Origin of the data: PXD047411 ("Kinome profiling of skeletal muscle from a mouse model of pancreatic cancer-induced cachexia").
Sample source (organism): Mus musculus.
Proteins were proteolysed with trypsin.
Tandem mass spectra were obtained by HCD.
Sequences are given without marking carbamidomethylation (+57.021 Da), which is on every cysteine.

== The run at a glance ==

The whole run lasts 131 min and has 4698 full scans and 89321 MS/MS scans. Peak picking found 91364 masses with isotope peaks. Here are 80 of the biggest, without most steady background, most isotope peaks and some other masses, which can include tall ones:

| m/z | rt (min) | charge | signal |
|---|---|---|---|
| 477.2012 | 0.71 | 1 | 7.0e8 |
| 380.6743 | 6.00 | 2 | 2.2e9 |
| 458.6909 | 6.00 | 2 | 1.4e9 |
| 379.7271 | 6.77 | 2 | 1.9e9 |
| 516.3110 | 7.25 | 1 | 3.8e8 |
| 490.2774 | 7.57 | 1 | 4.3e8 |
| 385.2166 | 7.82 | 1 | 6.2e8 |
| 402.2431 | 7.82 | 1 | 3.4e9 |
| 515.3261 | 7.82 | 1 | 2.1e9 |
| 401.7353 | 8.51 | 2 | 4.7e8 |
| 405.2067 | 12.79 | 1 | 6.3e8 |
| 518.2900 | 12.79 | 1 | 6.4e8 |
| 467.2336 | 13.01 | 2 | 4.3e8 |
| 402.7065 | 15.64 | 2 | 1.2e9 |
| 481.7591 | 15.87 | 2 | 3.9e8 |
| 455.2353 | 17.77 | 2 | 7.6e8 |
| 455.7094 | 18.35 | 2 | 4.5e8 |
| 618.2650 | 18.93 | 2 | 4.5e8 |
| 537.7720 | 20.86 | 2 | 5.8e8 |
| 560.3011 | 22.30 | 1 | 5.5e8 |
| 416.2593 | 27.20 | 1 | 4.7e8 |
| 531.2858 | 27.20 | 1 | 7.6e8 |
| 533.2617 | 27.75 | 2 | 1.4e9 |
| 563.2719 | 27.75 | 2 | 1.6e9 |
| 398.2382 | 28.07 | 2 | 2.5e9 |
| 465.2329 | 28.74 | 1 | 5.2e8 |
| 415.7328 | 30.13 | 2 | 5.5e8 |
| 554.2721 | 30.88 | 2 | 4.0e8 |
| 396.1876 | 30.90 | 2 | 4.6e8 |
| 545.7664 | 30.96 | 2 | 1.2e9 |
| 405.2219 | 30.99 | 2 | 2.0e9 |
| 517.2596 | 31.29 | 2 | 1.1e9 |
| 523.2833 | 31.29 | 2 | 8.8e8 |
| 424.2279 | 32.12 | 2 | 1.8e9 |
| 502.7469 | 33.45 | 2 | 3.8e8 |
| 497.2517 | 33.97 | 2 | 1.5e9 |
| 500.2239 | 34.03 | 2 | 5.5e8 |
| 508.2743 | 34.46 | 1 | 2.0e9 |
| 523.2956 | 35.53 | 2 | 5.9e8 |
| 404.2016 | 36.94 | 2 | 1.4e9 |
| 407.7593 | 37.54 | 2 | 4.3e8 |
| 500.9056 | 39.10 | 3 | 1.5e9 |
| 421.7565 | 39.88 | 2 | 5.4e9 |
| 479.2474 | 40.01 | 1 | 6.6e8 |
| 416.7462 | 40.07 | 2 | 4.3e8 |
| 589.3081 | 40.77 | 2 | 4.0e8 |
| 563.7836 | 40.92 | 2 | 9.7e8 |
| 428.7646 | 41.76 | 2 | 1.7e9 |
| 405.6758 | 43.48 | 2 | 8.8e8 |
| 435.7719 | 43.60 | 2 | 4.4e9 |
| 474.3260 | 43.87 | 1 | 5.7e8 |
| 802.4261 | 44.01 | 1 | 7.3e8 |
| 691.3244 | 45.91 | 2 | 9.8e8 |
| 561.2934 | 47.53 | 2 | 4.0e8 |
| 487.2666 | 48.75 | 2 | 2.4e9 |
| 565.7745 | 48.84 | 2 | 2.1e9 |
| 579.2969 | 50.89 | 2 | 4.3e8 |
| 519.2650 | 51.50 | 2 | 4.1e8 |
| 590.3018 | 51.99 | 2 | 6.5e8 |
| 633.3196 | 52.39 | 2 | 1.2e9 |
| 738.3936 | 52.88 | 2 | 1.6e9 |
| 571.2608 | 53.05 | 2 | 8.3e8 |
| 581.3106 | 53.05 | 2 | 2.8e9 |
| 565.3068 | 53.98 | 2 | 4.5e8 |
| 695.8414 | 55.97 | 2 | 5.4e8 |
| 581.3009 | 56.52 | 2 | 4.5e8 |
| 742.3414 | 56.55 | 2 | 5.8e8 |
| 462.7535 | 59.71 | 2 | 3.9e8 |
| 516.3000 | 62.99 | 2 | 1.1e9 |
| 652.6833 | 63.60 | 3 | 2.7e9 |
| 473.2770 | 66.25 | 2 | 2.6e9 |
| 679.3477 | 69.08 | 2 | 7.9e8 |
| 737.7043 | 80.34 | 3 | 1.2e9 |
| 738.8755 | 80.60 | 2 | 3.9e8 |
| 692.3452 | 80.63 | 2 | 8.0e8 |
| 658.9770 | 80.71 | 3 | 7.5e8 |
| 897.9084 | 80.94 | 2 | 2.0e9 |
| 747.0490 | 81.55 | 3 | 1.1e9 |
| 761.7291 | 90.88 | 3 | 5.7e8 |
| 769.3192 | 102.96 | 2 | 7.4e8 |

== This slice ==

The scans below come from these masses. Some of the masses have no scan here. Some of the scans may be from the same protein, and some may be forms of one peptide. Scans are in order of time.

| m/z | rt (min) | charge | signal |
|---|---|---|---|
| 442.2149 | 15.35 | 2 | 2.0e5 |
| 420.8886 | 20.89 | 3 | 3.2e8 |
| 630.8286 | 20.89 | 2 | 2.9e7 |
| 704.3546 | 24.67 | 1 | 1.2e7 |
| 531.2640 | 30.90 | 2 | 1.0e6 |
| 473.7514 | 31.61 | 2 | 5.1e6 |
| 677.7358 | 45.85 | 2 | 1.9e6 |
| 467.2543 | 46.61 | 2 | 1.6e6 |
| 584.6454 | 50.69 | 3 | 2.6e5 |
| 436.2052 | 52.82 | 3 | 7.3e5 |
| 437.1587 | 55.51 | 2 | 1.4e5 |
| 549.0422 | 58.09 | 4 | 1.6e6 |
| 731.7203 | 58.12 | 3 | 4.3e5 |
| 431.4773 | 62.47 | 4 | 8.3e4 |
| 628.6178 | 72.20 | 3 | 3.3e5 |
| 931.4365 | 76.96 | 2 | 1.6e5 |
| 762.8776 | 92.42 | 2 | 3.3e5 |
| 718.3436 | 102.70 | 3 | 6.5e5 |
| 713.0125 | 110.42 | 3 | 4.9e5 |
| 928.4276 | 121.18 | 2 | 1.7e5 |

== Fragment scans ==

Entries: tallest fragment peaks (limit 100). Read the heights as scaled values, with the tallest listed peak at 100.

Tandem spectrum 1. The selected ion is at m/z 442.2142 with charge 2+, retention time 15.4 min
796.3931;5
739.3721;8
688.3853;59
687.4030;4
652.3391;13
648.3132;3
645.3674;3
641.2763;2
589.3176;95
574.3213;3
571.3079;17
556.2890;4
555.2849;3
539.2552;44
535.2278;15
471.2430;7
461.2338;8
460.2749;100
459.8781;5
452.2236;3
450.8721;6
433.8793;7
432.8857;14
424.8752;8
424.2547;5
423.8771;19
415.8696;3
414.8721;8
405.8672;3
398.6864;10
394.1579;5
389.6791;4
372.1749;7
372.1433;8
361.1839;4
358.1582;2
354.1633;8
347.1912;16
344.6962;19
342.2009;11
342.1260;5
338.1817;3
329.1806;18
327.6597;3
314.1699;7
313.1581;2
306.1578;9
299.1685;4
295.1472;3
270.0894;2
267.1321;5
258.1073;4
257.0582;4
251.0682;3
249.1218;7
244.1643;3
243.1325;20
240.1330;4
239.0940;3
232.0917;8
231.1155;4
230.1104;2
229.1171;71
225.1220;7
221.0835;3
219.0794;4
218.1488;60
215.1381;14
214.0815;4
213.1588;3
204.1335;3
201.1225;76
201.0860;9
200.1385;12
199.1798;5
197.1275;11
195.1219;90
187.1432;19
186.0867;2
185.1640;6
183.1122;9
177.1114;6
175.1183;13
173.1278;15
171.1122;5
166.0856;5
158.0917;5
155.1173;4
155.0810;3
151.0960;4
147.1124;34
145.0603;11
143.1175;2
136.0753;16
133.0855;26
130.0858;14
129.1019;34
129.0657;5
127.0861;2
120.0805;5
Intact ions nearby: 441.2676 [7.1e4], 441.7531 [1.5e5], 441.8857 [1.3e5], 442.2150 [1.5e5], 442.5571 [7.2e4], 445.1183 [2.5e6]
What it could be:
  SGSISNYR, probability 0.90
Fragment ions: 539.2552 -> y4, 136.0753 -> immonium Y, 175.1183 -> y1, 652.3391 -> y5, 145.0603 -> b2, 739.3721 -> y6, 232.0917 -> b3, 796.3931 -> y7, 158.0917 -> y1-NH3, 214.0815 -> b3-H2O, 361.1839 -> y6-H2O^2, 452.2236 -> y3, 338.1817 -> y2

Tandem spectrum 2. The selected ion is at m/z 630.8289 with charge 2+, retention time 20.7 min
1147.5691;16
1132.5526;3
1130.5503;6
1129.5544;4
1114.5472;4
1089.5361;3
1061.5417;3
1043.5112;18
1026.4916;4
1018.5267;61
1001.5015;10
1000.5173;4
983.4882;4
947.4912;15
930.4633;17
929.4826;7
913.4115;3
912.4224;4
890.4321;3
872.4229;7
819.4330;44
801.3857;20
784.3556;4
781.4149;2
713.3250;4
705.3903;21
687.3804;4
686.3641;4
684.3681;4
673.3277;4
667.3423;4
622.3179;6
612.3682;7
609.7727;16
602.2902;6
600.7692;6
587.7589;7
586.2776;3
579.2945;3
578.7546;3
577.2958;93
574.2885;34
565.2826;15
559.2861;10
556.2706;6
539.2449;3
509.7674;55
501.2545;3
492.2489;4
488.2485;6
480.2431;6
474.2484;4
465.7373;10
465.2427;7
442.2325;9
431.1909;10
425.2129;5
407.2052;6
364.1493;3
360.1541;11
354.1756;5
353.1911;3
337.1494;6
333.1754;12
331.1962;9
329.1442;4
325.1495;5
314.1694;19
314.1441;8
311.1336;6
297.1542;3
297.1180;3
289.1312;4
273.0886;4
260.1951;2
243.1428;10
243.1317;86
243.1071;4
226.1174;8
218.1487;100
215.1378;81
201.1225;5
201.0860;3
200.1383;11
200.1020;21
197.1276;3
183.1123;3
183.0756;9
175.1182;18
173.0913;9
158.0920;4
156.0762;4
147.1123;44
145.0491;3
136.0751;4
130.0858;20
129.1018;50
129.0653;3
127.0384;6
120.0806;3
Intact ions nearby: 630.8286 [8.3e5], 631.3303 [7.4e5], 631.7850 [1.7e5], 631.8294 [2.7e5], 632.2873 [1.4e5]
What it could be:
  IEAQNKPFDAK, probability 0.99
Fragment ions: 218.1487 -> y2, 577.2958 -> y5, 243.1317 -> b2, 215.1378 -> a2, 1018.5267 -> y9, 509.7674 -> y9^2, 129.1018 -> y1-H2O, 147.1123 -> y1, 819.4330 -> y7, 574.2885 -> y10^2, 705.3903 -> y6, 200.1020 -> internal-AQ, 130.0858 -> y1-NH3, 314.1694 -> b3, 1043.5112 -> b9, 930.4633 -> y8-NH3, 1147.5691 -> y10, 565.2826 -> y10-H2O^2, 947.4912 -> y8, 333.1754 -> y3, 360.1541 -> internal-PFD, 200.1383 -> y2-H2O, 465.7373 -> y8-NH3^2, 559.2861 -> y5-H2O, 431.1909 -> internal-PFDA, 243.1428 -> internal-NK, 1001.5015 -> y9-NH3, 173.0913 -> internal-EA-CO, 442.2325 -> b4, 183.0756 -> internal-EA-H2O, 314.1441 -> internal-AQN, 465.2427 -> y8-H2O^2, 929.4826 -> y8-H2O, 1130.5503 -> y10-NH3, 556.2706 -> b5, 480.2431 -> y4, 488.2485 -> internal-KPFD, 622.3179 -> p-NH3^2, 311.1336 -> internal-EAQ-H2O, 201.1225 -> y2-NH3, 667.3423 -> b6-NH3, 684.3681 -> b6, 329.1442 -> internal-EAQ, 1114.5472 -> b10, 1000.5173 -> y9-H2O, 474.2484 -> y8^2, 687.3804 -> y6-H2O, 243.1071 -> internal-QN, 1129.5544 -> y10-H2O, 1026.4916 -> b9-NH3, 539.2449 -> b5-NH3, 120.0806 -> immonium F, 501.2545 -> y9-NH3^2, 201.0860 -> internal-EA, 781.4149 -> b7

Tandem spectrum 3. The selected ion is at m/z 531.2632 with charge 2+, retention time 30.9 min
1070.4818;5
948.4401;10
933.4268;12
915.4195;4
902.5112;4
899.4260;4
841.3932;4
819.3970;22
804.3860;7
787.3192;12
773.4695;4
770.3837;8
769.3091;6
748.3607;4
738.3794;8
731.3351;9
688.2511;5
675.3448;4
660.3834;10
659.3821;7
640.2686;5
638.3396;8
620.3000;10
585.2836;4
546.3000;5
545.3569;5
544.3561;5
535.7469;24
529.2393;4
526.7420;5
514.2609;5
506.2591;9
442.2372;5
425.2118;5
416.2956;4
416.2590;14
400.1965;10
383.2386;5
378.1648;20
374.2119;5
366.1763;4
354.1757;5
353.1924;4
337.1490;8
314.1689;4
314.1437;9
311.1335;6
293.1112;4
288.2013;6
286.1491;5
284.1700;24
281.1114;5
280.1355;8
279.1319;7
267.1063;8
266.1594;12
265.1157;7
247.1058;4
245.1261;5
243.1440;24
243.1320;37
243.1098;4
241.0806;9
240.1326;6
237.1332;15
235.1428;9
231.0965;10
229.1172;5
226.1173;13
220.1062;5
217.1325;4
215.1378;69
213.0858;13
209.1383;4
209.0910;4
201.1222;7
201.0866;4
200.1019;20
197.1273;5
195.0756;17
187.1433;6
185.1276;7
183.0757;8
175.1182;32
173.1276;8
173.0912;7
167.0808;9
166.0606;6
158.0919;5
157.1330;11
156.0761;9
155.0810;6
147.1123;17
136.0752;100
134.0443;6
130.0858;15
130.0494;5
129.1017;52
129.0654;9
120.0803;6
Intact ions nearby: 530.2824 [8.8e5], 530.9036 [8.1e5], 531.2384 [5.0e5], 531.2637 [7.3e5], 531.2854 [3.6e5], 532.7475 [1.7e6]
Against scan 2, the neutral mass is about 199.13 Da lighter. Shared peaks include that scan's b2 and b3. Moved by the same mass: scan 2's y3 to 134.0443 (y1 here), y4 to 281.1114 (y2 here), y5 to 378.1648 (y3 here), y6 to 506.2591 (y4 here), y7 to 620.3000 (y5 here).
What it could be:
  IEAQNKPFD, probability 0.99
Fragment ions: 215.1378 -> a2, 243.1320 -> b2, 819.3970 -> y7, 378.1648 -> y3, 620.3000 -> y5, 948.4401 -> y8, 314.1437 -> internal-AQN, 506.2591 -> y4, 731.3351 -> y6-NH3, 120.0803 -> immonium F, 134.0443 -> y1, 281.1114 -> y2, 442.2372 -> internal-AQNK, 314.1689 -> b3, 748.3607 -> y6

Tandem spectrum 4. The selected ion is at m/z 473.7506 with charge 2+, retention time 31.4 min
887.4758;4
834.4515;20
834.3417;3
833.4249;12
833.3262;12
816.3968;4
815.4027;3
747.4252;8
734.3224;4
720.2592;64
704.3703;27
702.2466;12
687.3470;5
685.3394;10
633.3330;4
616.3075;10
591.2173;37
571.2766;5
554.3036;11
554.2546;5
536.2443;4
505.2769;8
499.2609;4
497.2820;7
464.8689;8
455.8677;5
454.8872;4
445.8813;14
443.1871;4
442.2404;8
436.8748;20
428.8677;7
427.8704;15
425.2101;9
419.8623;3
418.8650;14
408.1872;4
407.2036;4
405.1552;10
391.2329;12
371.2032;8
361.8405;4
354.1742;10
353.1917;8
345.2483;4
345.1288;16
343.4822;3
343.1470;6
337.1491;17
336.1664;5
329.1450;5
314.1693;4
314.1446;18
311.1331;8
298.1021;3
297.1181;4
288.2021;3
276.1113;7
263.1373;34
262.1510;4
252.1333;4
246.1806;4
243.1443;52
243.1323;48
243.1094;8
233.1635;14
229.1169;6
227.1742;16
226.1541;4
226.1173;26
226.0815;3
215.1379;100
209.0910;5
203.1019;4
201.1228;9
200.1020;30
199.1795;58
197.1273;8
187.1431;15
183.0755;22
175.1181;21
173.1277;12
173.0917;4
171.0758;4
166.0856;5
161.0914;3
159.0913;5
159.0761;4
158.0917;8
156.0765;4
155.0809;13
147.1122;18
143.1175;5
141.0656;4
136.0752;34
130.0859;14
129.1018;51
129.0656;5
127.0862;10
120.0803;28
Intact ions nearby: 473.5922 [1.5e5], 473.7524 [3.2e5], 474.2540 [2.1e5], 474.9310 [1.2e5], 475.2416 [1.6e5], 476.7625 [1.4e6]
Against scan 3, this peptide measures about 115.03 Da lighter. The peaks in common include scan 3's b2 and b3. Moved by the same mass: that scan's y2 to 166.0856 (y1 here), y3 to 263.1373 (y2 here), y4 to 391.2329 (y3 here), y5 to 505.2769 (y4 here), y6 to 633.3330 (y5 here).
What it could be:
  IEAQNKPF, probability 0.99
Fragment ions: 215.1379 -> a2, 243.1323 -> b2, 263.1373 -> y2, 120.0803 -> immonium F, 704.3703 -> y6, 314.1446 -> internal-AQN, 391.2329 -> y3, 616.3075 -> y5-NH3, 442.2404 -> internal-AQNK, 505.2769 -> y4, 311.1331 -> internal-EAQ-H2O, 371.2032 -> internal-QNK, 166.0856 -> y1, 329.1450 -> internal-EAQ, 687.3470 -> y6-NH3, 443.1871 -> internal-EAQN, 314.1693 -> b3, 633.3330 -> y5, 815.4027 -> y7-H2O

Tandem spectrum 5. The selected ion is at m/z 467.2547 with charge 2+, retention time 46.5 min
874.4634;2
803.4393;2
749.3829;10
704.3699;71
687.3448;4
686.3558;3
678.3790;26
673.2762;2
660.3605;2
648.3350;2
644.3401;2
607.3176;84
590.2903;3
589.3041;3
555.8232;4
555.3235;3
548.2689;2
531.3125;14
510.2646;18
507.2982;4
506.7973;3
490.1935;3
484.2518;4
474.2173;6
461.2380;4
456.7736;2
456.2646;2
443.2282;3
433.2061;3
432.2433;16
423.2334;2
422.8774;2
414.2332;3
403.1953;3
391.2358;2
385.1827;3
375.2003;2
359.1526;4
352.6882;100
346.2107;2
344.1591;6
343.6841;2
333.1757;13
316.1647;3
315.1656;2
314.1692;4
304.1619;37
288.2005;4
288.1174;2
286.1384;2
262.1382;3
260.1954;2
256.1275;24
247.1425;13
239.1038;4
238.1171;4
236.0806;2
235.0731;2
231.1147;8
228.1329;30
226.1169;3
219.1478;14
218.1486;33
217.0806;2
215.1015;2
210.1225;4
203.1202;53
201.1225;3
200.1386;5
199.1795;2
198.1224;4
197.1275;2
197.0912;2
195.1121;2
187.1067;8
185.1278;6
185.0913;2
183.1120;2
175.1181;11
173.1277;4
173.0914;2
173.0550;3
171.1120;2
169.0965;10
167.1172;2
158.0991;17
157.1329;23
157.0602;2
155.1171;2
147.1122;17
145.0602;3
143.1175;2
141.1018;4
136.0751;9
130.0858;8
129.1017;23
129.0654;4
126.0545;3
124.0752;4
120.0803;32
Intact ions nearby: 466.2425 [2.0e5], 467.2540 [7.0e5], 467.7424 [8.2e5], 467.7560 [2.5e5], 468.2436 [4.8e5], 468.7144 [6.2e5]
What it could be:
  SS(-18.01)VFVVDAK, probability 0.45
  S(-18.01)SVFVVDAK, probability 0.45
The doubt is over which residue is modified.
Fragment ions for the leading candidate: 218.1486 -> y2, 120.0803 -> immonium F, 228.1329 -> a3, 678.3790 -> y6, 256.1275 -> b3, 129.1017 -> y1-H2O, 147.1122 -> y1, 432.2433 -> y4, 531.3125 -> y5, 333.1757 -> y3, 130.0858 -> y1-NH3, 200.1386 -> y2-H2O, 238.1171 -> b3-H2O, 461.2380 -> internal-FVVD, 129.0654 -> a2, 314.1692 -> internal-VVD, 484.2518 -> b5-H2O, 403.1953 -> b4, 201.1225 -> y2-NH3, 316.1647 -> internal-S(-18.01)VF, 414.2332 -> y4-H2O, 385.1827 -> b4-H2O, 315.1656 -> y3-H2O, 375.2003 -> a4, 157.0602 -> b2, 346.2107 -> internal-VFV, 286.1384 -> internal-VDA

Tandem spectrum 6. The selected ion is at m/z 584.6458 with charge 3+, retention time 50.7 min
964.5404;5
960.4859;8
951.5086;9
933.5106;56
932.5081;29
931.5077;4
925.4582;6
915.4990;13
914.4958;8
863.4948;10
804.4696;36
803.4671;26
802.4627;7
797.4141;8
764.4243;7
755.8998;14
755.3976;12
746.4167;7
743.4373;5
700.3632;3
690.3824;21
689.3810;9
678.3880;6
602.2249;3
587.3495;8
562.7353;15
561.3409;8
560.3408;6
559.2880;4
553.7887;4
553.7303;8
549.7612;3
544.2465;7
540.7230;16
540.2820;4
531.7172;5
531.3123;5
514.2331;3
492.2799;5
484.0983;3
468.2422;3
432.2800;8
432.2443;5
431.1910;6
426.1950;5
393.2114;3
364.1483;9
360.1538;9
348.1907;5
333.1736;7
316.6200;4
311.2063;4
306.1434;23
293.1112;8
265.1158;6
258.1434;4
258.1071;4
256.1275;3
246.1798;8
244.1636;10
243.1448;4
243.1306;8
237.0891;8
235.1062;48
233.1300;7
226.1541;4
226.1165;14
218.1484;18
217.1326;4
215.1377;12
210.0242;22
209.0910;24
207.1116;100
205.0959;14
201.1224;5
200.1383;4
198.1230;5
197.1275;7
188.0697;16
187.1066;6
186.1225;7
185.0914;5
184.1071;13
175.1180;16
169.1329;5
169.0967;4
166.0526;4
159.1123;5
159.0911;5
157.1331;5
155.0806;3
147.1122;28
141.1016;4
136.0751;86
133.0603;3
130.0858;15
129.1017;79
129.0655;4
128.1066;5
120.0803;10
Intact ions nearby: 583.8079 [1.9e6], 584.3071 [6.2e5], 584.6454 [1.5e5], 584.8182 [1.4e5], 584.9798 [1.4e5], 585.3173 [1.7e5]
What it could be:
  NKPFDAKSSVFVVDAK, probability 0.99
Fragment ions: 129.1017 -> y1-H2O, 933.5106 -> y9-H2O, 147.1122 -> y1, 218.1484 -> y2, 130.0858 -> y1-NH3, 226.1165 -> b2-NH3, 755.8998 -> y14^2+i, 755.3976 -> y14^2, 120.0803 -> immonium F, 951.5086 -> y9, 333.1736 -> y3, 678.3880 -> y6, 201.1224 -> y2-NH3, 531.3123 -> y5, 432.2443 -> y4, 200.1383 -> y2-H2O, 243.1448 -> b2

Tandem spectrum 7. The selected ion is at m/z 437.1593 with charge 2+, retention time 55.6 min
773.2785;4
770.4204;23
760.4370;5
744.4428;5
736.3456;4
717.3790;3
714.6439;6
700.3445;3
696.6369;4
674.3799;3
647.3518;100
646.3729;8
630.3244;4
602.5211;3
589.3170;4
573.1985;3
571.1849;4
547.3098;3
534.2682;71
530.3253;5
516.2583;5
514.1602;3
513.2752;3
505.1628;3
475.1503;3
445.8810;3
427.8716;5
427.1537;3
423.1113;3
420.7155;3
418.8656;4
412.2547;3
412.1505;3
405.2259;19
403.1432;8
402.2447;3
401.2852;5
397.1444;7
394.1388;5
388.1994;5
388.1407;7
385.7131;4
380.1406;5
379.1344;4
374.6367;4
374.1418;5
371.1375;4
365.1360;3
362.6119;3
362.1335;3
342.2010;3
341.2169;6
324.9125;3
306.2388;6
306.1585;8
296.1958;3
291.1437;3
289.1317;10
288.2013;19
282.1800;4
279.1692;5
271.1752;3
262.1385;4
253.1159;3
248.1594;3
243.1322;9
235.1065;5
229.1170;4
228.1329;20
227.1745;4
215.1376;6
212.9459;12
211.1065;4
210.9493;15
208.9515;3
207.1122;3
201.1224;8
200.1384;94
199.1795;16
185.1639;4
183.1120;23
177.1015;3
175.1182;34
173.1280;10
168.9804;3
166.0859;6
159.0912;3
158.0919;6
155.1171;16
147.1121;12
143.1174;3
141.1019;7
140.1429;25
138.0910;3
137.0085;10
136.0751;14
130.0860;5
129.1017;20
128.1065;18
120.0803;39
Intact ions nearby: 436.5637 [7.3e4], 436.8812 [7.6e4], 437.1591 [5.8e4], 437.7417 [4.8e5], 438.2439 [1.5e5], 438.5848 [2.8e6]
What it could be: no confident match

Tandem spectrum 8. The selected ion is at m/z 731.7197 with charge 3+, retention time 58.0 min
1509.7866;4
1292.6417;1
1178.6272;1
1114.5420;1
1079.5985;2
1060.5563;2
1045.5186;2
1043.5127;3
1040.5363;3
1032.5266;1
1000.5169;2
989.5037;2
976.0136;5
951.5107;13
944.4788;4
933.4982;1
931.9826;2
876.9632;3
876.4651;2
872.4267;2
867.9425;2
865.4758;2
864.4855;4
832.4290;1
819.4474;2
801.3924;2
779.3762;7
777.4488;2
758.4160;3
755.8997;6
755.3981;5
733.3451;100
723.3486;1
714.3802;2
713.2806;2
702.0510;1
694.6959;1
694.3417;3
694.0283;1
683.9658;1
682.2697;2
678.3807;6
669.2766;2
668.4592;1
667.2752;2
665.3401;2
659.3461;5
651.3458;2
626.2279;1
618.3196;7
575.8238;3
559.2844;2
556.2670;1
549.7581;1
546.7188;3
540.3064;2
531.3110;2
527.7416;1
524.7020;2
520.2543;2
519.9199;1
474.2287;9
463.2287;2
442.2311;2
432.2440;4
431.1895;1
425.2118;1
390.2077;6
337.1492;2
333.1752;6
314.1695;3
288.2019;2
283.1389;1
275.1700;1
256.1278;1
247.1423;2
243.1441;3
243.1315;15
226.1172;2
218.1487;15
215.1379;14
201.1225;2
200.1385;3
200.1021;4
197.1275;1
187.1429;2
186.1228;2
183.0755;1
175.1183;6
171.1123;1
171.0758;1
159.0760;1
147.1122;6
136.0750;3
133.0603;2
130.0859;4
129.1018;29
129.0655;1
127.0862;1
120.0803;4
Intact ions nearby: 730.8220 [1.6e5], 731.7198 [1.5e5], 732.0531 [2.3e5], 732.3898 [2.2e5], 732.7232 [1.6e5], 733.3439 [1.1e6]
Compared with scan 6, the neutral mass is about 441.22 Da heavier. Recurring here: that scan's y1, y2, y3, y4, y5, y6, y9 and y14^2.
What it could be:
  IEAQNKPFDAKSSVFVVDAK, probability 0.99
Fragment ions: 129.1018 -> y1-H2O, 218.1487 -> y2, 243.1315 -> b2, 215.1379 -> a2, 951.5107 -> y9, 147.1122 -> y1, 755.8997 -> y14^2+i, 678.3807 -> y6, 333.1752 -> y3, 976.0136 -> y18^2, 755.3981 -> y14^2, 120.0803 -> immonium F, 432.2440 -> y4, 1509.7866 -> y14, 864.4855 -> y8, 130.0859 -> y1-NH3, 200.1385 -> y2-H2O, 1043.5127 -> b9, 314.1695 -> b3, 876.9632 -> y16^2+i, 575.8238 -> y11^2, 1040.5363 -> y19^2, 559.2844 -> internal-PFDAK, 442.2311 -> b4, 531.3110 -> y5, 819.4474 -> y15^2, 876.4651 -> y16^2, 665.3401 -> b12^2, 931.9826 -> y17-NH3^2, 201.1225 -> y2-NH3, 777.4488 -> y7, 1079.5985 -> y10, 540.3064 -> y10^2, 1114.5420 -> b10, 933.4982 -> y9-H2O, 431.1895 -> internal-PFDA, 694.0283 -> y19^3, 556.2670 -> b5

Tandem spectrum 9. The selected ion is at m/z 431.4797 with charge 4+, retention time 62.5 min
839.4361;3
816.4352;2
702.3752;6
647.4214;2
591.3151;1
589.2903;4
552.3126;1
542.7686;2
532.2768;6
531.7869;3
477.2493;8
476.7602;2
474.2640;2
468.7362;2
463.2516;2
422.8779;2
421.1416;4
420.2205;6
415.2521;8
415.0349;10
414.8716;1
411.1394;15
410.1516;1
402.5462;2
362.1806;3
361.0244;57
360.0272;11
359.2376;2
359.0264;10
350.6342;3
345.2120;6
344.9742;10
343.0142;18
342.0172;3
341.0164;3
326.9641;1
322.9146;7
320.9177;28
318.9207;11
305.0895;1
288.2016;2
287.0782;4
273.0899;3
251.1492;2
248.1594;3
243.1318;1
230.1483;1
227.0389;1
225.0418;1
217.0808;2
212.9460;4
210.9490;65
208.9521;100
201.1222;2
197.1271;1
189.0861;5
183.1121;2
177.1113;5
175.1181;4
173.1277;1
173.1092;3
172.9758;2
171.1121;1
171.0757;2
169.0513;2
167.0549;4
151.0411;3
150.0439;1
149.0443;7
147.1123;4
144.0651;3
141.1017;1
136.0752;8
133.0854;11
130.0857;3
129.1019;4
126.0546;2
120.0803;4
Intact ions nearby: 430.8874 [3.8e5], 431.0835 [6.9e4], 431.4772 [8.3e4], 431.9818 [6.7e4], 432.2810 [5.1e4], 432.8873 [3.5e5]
What it could be:
  GQLKDTQLHLDDALR, probability 0.90
Fragment ions: 532.2768 -> y9-NH3^2, 420.2205 -> y7^2, 702.3752 -> y6, 589.2903 -> y5, 175.1181 -> y1, 531.7869 -> y9-H2O^2, 839.4361 -> y7, 476.7602 -> y8^2, 474.2640 -> y4, 288.2016 -> y2, 359.2376 -> y3, 591.3151 -> y10^2

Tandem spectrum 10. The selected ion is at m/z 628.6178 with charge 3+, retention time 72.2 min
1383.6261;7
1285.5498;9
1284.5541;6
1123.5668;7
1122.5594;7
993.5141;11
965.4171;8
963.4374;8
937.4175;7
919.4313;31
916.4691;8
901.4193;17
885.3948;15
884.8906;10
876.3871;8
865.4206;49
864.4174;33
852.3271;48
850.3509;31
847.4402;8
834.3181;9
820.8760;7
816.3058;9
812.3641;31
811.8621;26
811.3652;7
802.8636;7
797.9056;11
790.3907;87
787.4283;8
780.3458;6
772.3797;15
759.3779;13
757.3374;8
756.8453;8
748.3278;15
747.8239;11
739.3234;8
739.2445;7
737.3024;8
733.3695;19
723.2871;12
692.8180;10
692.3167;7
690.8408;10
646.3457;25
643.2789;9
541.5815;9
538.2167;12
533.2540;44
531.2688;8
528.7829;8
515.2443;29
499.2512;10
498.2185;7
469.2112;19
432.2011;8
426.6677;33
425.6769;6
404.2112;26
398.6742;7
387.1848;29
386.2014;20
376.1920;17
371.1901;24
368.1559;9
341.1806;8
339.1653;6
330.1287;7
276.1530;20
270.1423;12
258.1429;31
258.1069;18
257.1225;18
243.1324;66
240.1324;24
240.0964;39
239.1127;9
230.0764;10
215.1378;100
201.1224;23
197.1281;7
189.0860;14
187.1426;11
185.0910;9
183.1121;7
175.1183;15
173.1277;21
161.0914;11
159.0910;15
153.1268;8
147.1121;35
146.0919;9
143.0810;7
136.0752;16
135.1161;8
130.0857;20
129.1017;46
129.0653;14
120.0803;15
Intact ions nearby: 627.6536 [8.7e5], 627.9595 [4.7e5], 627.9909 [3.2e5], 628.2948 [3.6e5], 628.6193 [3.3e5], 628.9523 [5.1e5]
What it could be:
  LEQQTDDLEGSLEQEK, carrying a sodium ion in place of a proton (+21.982 Da) at an undetermined site, probability 0.90
Fragment ions: 215.1378 -> a2, 790.3907 -> y7, 243.1324 -> b2, 852.3271 -> b7, 129.1017 -> y1-H2O, 533.2540 -> y4, 240.0964 -> internal-EQ-H2O, 147.1121 -> y1, 919.4313 -> y8, 812.3641 -> y14-H2O^2, 258.1429 -> y2-H2O, 387.1848 -> y3-NH3, 515.2443 -> y4-H2O, 404.2112 -> y3, 646.3457 -> y5, 371.1901 -> b3, 201.1224 -> internal-SL, 173.1277 -> internal-SL-CO, 276.1530 -> y2, 386.2014 -> y3-H2O, 130.0857 -> y1-NH3, 733.3695 -> y6, 258.1069 -> internal-EQ, 257.1225 -> internal-QQ, 901.4193 -> y8-H2O, 748.3278 -> y13-H2O^2, 772.3797 -> y7-H2O, 499.2512 -> b4, 1285.5498 -> y11+i, 834.3181 -> b7-H2O, 965.4171 -> b8, 757.3374 -> y13^2, 183.1121 -> internal-SL-H2O, 937.4175 -> a8, 1284.5541 -> y11

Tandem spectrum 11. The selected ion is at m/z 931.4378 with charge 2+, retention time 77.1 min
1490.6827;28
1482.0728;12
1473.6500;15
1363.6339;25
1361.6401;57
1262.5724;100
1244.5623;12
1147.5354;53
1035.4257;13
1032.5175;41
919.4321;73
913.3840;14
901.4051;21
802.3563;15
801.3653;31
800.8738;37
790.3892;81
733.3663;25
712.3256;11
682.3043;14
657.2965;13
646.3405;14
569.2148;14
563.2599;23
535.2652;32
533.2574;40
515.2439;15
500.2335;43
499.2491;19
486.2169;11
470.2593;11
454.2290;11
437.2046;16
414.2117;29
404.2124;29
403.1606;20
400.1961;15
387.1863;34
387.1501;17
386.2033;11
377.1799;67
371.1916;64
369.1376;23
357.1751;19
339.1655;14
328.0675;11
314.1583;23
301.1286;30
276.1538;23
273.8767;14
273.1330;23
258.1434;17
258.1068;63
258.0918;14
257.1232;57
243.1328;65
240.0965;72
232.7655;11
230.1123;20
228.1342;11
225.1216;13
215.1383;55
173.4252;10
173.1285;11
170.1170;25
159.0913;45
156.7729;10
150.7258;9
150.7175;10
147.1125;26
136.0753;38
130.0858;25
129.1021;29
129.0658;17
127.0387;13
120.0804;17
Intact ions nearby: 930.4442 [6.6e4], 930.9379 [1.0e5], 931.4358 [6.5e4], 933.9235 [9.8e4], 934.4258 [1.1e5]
Relative to scan 10, the neutral mass is about 21.97 Da lighter. Recurring here: that scan's y1, y2, y3, y4, y5, y6, y7 and y8. Moved by the same mass: scan 10's y11 to 1262.5724.
What it could be:
  LEQQTDDLEGSLEQEK, probability 0.99
Fragment ions: 1262.5724 -> y11, 790.3892 -> y7, 919.4321 -> y8, 240.0965 -> internal-EQ-H2O, 243.1328 -> b2, 371.1916 -> b3, 258.1068 -> internal-EQ, 257.1232 -> internal-QQ, 215.1383 -> a2, 1147.5354 -> y10, 500.2335 -> internal-LEQE, 1032.5175 -> y9, 533.2574 -> y4, 387.1863 -> y3-NH3, 801.3653 -> y14-H2O^2, 129.1021 -> y1-H2O, 404.2124 -> y3, 147.1125 -> y1, 1363.6339 -> y12, 130.0858 -> y1-NH3, 733.3663 -> y6, 369.1376 -> internal-EQE-H2O, 276.1538 -> y2, 230.1123 -> internal-QT, 499.2491 -> b4, 258.1434 -> y2-H2O, 387.1501 -> internal-EQE, 1473.6500 -> y13-H2O, 515.2439 -> y4-H2O, 646.3405 -> y5, 682.3043 -> y12^2, 225.1216 -> b2-H2O, 1244.5623 -> y11-H2O, 386.2033 -> y3-H2O

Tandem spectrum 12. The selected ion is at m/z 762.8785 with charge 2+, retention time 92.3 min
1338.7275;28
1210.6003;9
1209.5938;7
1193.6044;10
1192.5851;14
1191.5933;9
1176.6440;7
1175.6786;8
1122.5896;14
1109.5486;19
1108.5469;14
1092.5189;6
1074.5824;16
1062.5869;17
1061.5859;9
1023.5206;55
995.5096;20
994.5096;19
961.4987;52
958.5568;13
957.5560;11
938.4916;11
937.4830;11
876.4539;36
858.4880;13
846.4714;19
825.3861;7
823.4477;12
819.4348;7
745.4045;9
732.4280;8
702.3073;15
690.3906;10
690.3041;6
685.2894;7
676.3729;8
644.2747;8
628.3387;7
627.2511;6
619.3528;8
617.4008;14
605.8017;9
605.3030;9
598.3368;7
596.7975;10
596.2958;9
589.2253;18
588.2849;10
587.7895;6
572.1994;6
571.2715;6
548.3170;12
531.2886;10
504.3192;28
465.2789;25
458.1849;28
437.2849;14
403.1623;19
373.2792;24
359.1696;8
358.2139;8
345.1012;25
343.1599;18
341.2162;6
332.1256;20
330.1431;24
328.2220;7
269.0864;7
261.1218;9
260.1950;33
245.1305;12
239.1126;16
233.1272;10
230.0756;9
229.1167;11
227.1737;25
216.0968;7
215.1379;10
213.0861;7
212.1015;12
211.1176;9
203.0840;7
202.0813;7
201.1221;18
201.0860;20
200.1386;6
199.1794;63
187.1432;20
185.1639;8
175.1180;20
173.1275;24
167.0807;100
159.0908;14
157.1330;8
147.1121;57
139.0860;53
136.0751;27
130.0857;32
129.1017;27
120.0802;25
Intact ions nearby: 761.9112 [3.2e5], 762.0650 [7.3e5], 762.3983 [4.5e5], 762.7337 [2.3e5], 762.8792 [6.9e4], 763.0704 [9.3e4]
What it could be:
  AEMAVFGEAAPYLR, probability 0.99
Fragment ions: 1023.5206 -> y9, 876.4539 -> y8, 136.0751 -> immonium Y, 120.0802 -> immonium F, 175.1180 -> y1, 332.1256 -> b3, 201.0860 -> b2, 403.1623 -> b4, 1122.5896 -> y10, 548.3170 -> y4, 690.3906 -> y6, 531.2886 -> y4-NH3, 619.3528 -> y5, 819.4348 -> y7

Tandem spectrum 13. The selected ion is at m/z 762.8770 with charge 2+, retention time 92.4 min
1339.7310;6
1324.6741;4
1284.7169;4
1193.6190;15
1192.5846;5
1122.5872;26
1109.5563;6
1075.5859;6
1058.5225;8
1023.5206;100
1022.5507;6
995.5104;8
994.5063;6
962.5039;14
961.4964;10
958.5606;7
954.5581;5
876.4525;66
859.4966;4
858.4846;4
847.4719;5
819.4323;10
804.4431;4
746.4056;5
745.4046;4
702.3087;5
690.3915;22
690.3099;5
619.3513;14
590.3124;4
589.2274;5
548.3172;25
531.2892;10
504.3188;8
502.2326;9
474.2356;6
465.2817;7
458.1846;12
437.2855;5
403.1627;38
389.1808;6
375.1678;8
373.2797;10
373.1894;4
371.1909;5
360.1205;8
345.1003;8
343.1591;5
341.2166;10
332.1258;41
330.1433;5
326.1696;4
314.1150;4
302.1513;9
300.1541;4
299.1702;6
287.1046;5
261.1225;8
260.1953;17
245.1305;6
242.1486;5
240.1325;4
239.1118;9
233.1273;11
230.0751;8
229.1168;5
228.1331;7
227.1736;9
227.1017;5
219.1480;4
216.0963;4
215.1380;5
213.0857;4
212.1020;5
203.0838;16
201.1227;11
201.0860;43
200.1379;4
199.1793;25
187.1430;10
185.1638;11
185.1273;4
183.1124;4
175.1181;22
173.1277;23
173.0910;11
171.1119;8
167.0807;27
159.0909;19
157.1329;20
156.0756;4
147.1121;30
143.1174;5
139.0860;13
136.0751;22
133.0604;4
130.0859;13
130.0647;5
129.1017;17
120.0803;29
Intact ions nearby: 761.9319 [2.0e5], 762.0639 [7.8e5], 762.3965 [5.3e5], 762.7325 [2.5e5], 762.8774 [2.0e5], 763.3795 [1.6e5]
The same precursor as scan 12 and at about the same time. The peaks in common include scan 12's y1, y4, y5, y6, y7, y8, y9 and y10.
What it could be:
  AEMAVFGEAAPYLR, probability 0.99
Fragment ions: 1023.5206 -> y9, 876.4525 -> y8, 201.0860 -> b2, 332.1258 -> b3, 403.1627 -> b4, 120.0803 -> immonium F, 1122.5872 -> y10, 548.3172 -> y4, 136.0751 -> immonium Y, 175.1181 -> y1, 690.3915 -> y6, 203.0838 -> internal-MA, 1193.6190 -> y11, 619.3513 -> y5, 173.0910 -> a2, 233.1273 -> internal-PY-CO, 531.2892 -> y4-NH3, 819.4323 -> y7, 502.2326 -> b5, 302.1513 -> internal-MAV, 375.1678 -> a4, 261.1225 -> internal-PY, 171.1119 -> internal-AV, 474.2356 -> a5, 143.1174 -> internal-AV-CO, 1324.6741 -> y12, 240.1325 -> internal-AAP, 314.1150 -> b3-H2O

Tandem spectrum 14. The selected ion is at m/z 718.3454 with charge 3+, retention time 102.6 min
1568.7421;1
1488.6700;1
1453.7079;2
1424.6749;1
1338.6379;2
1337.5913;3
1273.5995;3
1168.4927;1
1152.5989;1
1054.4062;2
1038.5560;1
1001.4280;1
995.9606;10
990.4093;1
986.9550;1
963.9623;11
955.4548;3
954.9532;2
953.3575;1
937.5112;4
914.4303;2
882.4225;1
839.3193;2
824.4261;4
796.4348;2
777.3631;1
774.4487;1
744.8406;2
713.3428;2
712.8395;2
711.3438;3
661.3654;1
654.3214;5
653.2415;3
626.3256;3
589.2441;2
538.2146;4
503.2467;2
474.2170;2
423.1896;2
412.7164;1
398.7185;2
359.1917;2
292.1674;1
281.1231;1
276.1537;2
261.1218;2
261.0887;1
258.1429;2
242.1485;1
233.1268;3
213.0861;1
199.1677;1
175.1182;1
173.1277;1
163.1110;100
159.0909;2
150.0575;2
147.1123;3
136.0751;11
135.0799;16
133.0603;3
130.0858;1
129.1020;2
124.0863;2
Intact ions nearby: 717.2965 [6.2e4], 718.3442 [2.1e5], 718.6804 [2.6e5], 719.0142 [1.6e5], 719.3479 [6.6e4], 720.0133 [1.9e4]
What it could be:
  TETEKQHM(+15.99)NTIKQLELR, carrying a calcium ion in place of two protons (+37.947 Da) at an undetermined site, probability 0.40
Fragment ions: 937.5112 -> y7, 824.4261 -> y6, 1152.5989 -> y9, 1568.7421 -> b13-NH3, 1038.5560 -> y8, 1001.4280 -> b8, 213.0861 -> b2-H2O, 175.1182 -> y1, 412.7164 -> y6^2

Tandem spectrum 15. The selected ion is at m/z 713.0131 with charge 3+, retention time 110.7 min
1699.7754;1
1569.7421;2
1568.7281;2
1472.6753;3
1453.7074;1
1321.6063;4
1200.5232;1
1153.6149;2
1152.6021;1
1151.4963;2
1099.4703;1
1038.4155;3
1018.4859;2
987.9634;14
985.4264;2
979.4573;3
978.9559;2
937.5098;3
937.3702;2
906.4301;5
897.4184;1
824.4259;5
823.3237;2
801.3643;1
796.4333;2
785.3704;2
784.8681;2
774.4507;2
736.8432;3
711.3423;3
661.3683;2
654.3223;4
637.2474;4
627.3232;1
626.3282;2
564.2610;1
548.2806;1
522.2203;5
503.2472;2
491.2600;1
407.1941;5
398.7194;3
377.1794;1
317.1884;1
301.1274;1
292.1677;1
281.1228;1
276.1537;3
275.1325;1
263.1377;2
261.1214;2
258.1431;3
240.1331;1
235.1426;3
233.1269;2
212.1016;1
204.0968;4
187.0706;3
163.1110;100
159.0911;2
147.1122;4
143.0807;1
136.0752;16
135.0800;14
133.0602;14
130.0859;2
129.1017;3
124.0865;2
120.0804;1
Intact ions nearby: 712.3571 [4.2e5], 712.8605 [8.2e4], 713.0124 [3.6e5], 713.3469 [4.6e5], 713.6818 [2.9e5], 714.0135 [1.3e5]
What it could be:
  TETEKQHMNTIKQLELR plus a calcium ion in place of two protons (+37.947 Da), site not determined, probability 0.40
Fragment ions: 824.4259 -> y6, 937.5098 -> y7, 1018.4859 -> y16^2, 785.3704 -> b13^2, 1569.7421 -> b13, 985.4264 -> b8, 1153.6149 -> y9+i, 1200.5232 -> b10, 1152.6021 -> y9, 1099.4703 -> b9

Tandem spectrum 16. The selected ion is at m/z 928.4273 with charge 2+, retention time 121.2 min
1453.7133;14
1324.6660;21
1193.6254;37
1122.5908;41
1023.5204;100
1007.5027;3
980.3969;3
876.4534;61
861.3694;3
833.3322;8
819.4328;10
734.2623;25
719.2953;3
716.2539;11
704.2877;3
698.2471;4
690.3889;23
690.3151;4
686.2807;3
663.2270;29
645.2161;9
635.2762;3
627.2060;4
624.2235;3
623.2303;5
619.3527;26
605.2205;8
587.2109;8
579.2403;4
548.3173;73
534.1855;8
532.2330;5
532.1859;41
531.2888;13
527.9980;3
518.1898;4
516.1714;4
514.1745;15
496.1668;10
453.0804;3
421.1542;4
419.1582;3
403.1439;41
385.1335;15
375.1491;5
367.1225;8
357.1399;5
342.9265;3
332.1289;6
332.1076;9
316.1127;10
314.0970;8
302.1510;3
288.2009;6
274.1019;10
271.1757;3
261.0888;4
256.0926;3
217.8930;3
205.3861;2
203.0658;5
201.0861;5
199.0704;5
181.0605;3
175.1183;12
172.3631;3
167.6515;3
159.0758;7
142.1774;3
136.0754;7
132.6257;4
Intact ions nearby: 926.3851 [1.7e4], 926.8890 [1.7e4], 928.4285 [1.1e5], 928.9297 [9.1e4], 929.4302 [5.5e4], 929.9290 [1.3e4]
Against scan 12, this peptide measures about 331.10 Da heavier. The peaks in common include that scan's y1, y4, y5, y6, y7, y8, y9 and y10. Moved by the same mass: scan 12's b2 to 532.1859 (b5 here), b3 to 663.2270 (b6 here), b4 to 734.2623 (b7 here).
What it could be:
  (+42.01)-SSDAEMAVFGEAAPYLR, probability 0.99
Fragment ions: 1023.5204 -> y9, 548.3173 -> y4, 876.4534 -> y8, 532.1859 -> b5, 403.1439 -> b4, 1122.5908 -> y10, 1193.6254 -> y11, 663.2270 -> b6, 619.3527 -> y5, 734.2623 -> b7, 690.3889 -> y6, 1324.6660 -> y12, 514.1745 -> b5-H2O, 385.1335 -> b4-H2O, 1453.7133 -> y13, 531.2888 -> y4-NH3, 175.1183 -> y1, 716.2539 -> b7-H2O, 819.4328 -> y7, 274.1019 -> internal-SDA, 316.1127 -> internal-DAE, 645.2161 -> b6-H2O, 332.1076 -> b3, 833.3322 -> b8, 314.0970 -> b3-H2O, 136.0754 -> immonium Y, 288.2009 -> y2, 375.1491 -> a4, 199.0704 -> b2-H2O, 203.0658 -> internal-SD, 201.0861 -> internal-AE, 261.0888 -> internal-EM, 271.1757 -> y2-NH3, 980.3969 -> b9, 302.1510 -> internal-MAV, 256.0926 -> internal-SDA-H2O

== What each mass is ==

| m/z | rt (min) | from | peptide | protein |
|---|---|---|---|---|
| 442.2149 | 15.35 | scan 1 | SGSISNYR | Prkaa1 |
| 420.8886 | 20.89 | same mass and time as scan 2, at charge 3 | IEAQNKPFDAK | Myh4 (or a close relative) |
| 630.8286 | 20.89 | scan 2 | IEAQNKPFDAK | Myh4 (or a close relative) |
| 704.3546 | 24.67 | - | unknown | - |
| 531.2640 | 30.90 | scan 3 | IEAQNKPFD | Myh4 (or a close relative) |
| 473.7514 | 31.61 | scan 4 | IEAQNKPF | Myh4 (or a close relative) |
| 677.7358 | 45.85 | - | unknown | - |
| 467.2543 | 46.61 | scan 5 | SS(-18.01)VFVVDAK (site uncertain) | Myh4 (or a close relative) |
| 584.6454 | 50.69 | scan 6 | NKPFDAKSSVFVVDAK | Myh4 (or a close relative) |
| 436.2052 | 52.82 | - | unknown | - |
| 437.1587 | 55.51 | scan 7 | unknown | - |
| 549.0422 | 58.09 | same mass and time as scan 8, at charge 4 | IEAQNKPFDAKSSVFVVDAK | Myh4 (or a close relative) |
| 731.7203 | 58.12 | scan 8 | IEAQNKPFDAKSSVFVVDAK | Myh4 (or a close relative) |
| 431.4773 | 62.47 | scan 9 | GQLKDTQLHLDDALR | Myh3 |
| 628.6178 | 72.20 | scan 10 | LEQQTDDLEGSLEQEK, carrying a sodium ion in place of a proton (+21.982 Da) at an undetermined site | a variant or close relative of Myh4 |
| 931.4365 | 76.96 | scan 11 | LEQQTDDLEGSLEQEK | a variant or close relative of Myh4 |
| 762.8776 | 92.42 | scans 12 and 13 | AEMAVFGEAAPYLR | Myh4 (or a close relative) |
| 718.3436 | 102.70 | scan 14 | TETEKQHM(+15.99)NTIKQLELR plus a calcium ion in place of two protons (+37.947 Da), site not determined (only a guess) | Ccdc186, if the peptide is right |
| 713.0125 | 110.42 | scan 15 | TETEKQHMNTIKQLELR + a calcium ion in place of two protons (+37.947 Da) (site open) (only a guess) | Ccdc186, if the peptide is right |
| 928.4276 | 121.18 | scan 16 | (+42.01)-SSDAEMAVFGEAAPYLR | Myh4 (or a close relative) |

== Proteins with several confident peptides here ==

- Scans 2, 3, 4, 5, 6, 8, 10, 11, 12, 13 and 16: 9 peptides of Myosin-4 (Myh4, Q5SX39) or of its close relatives.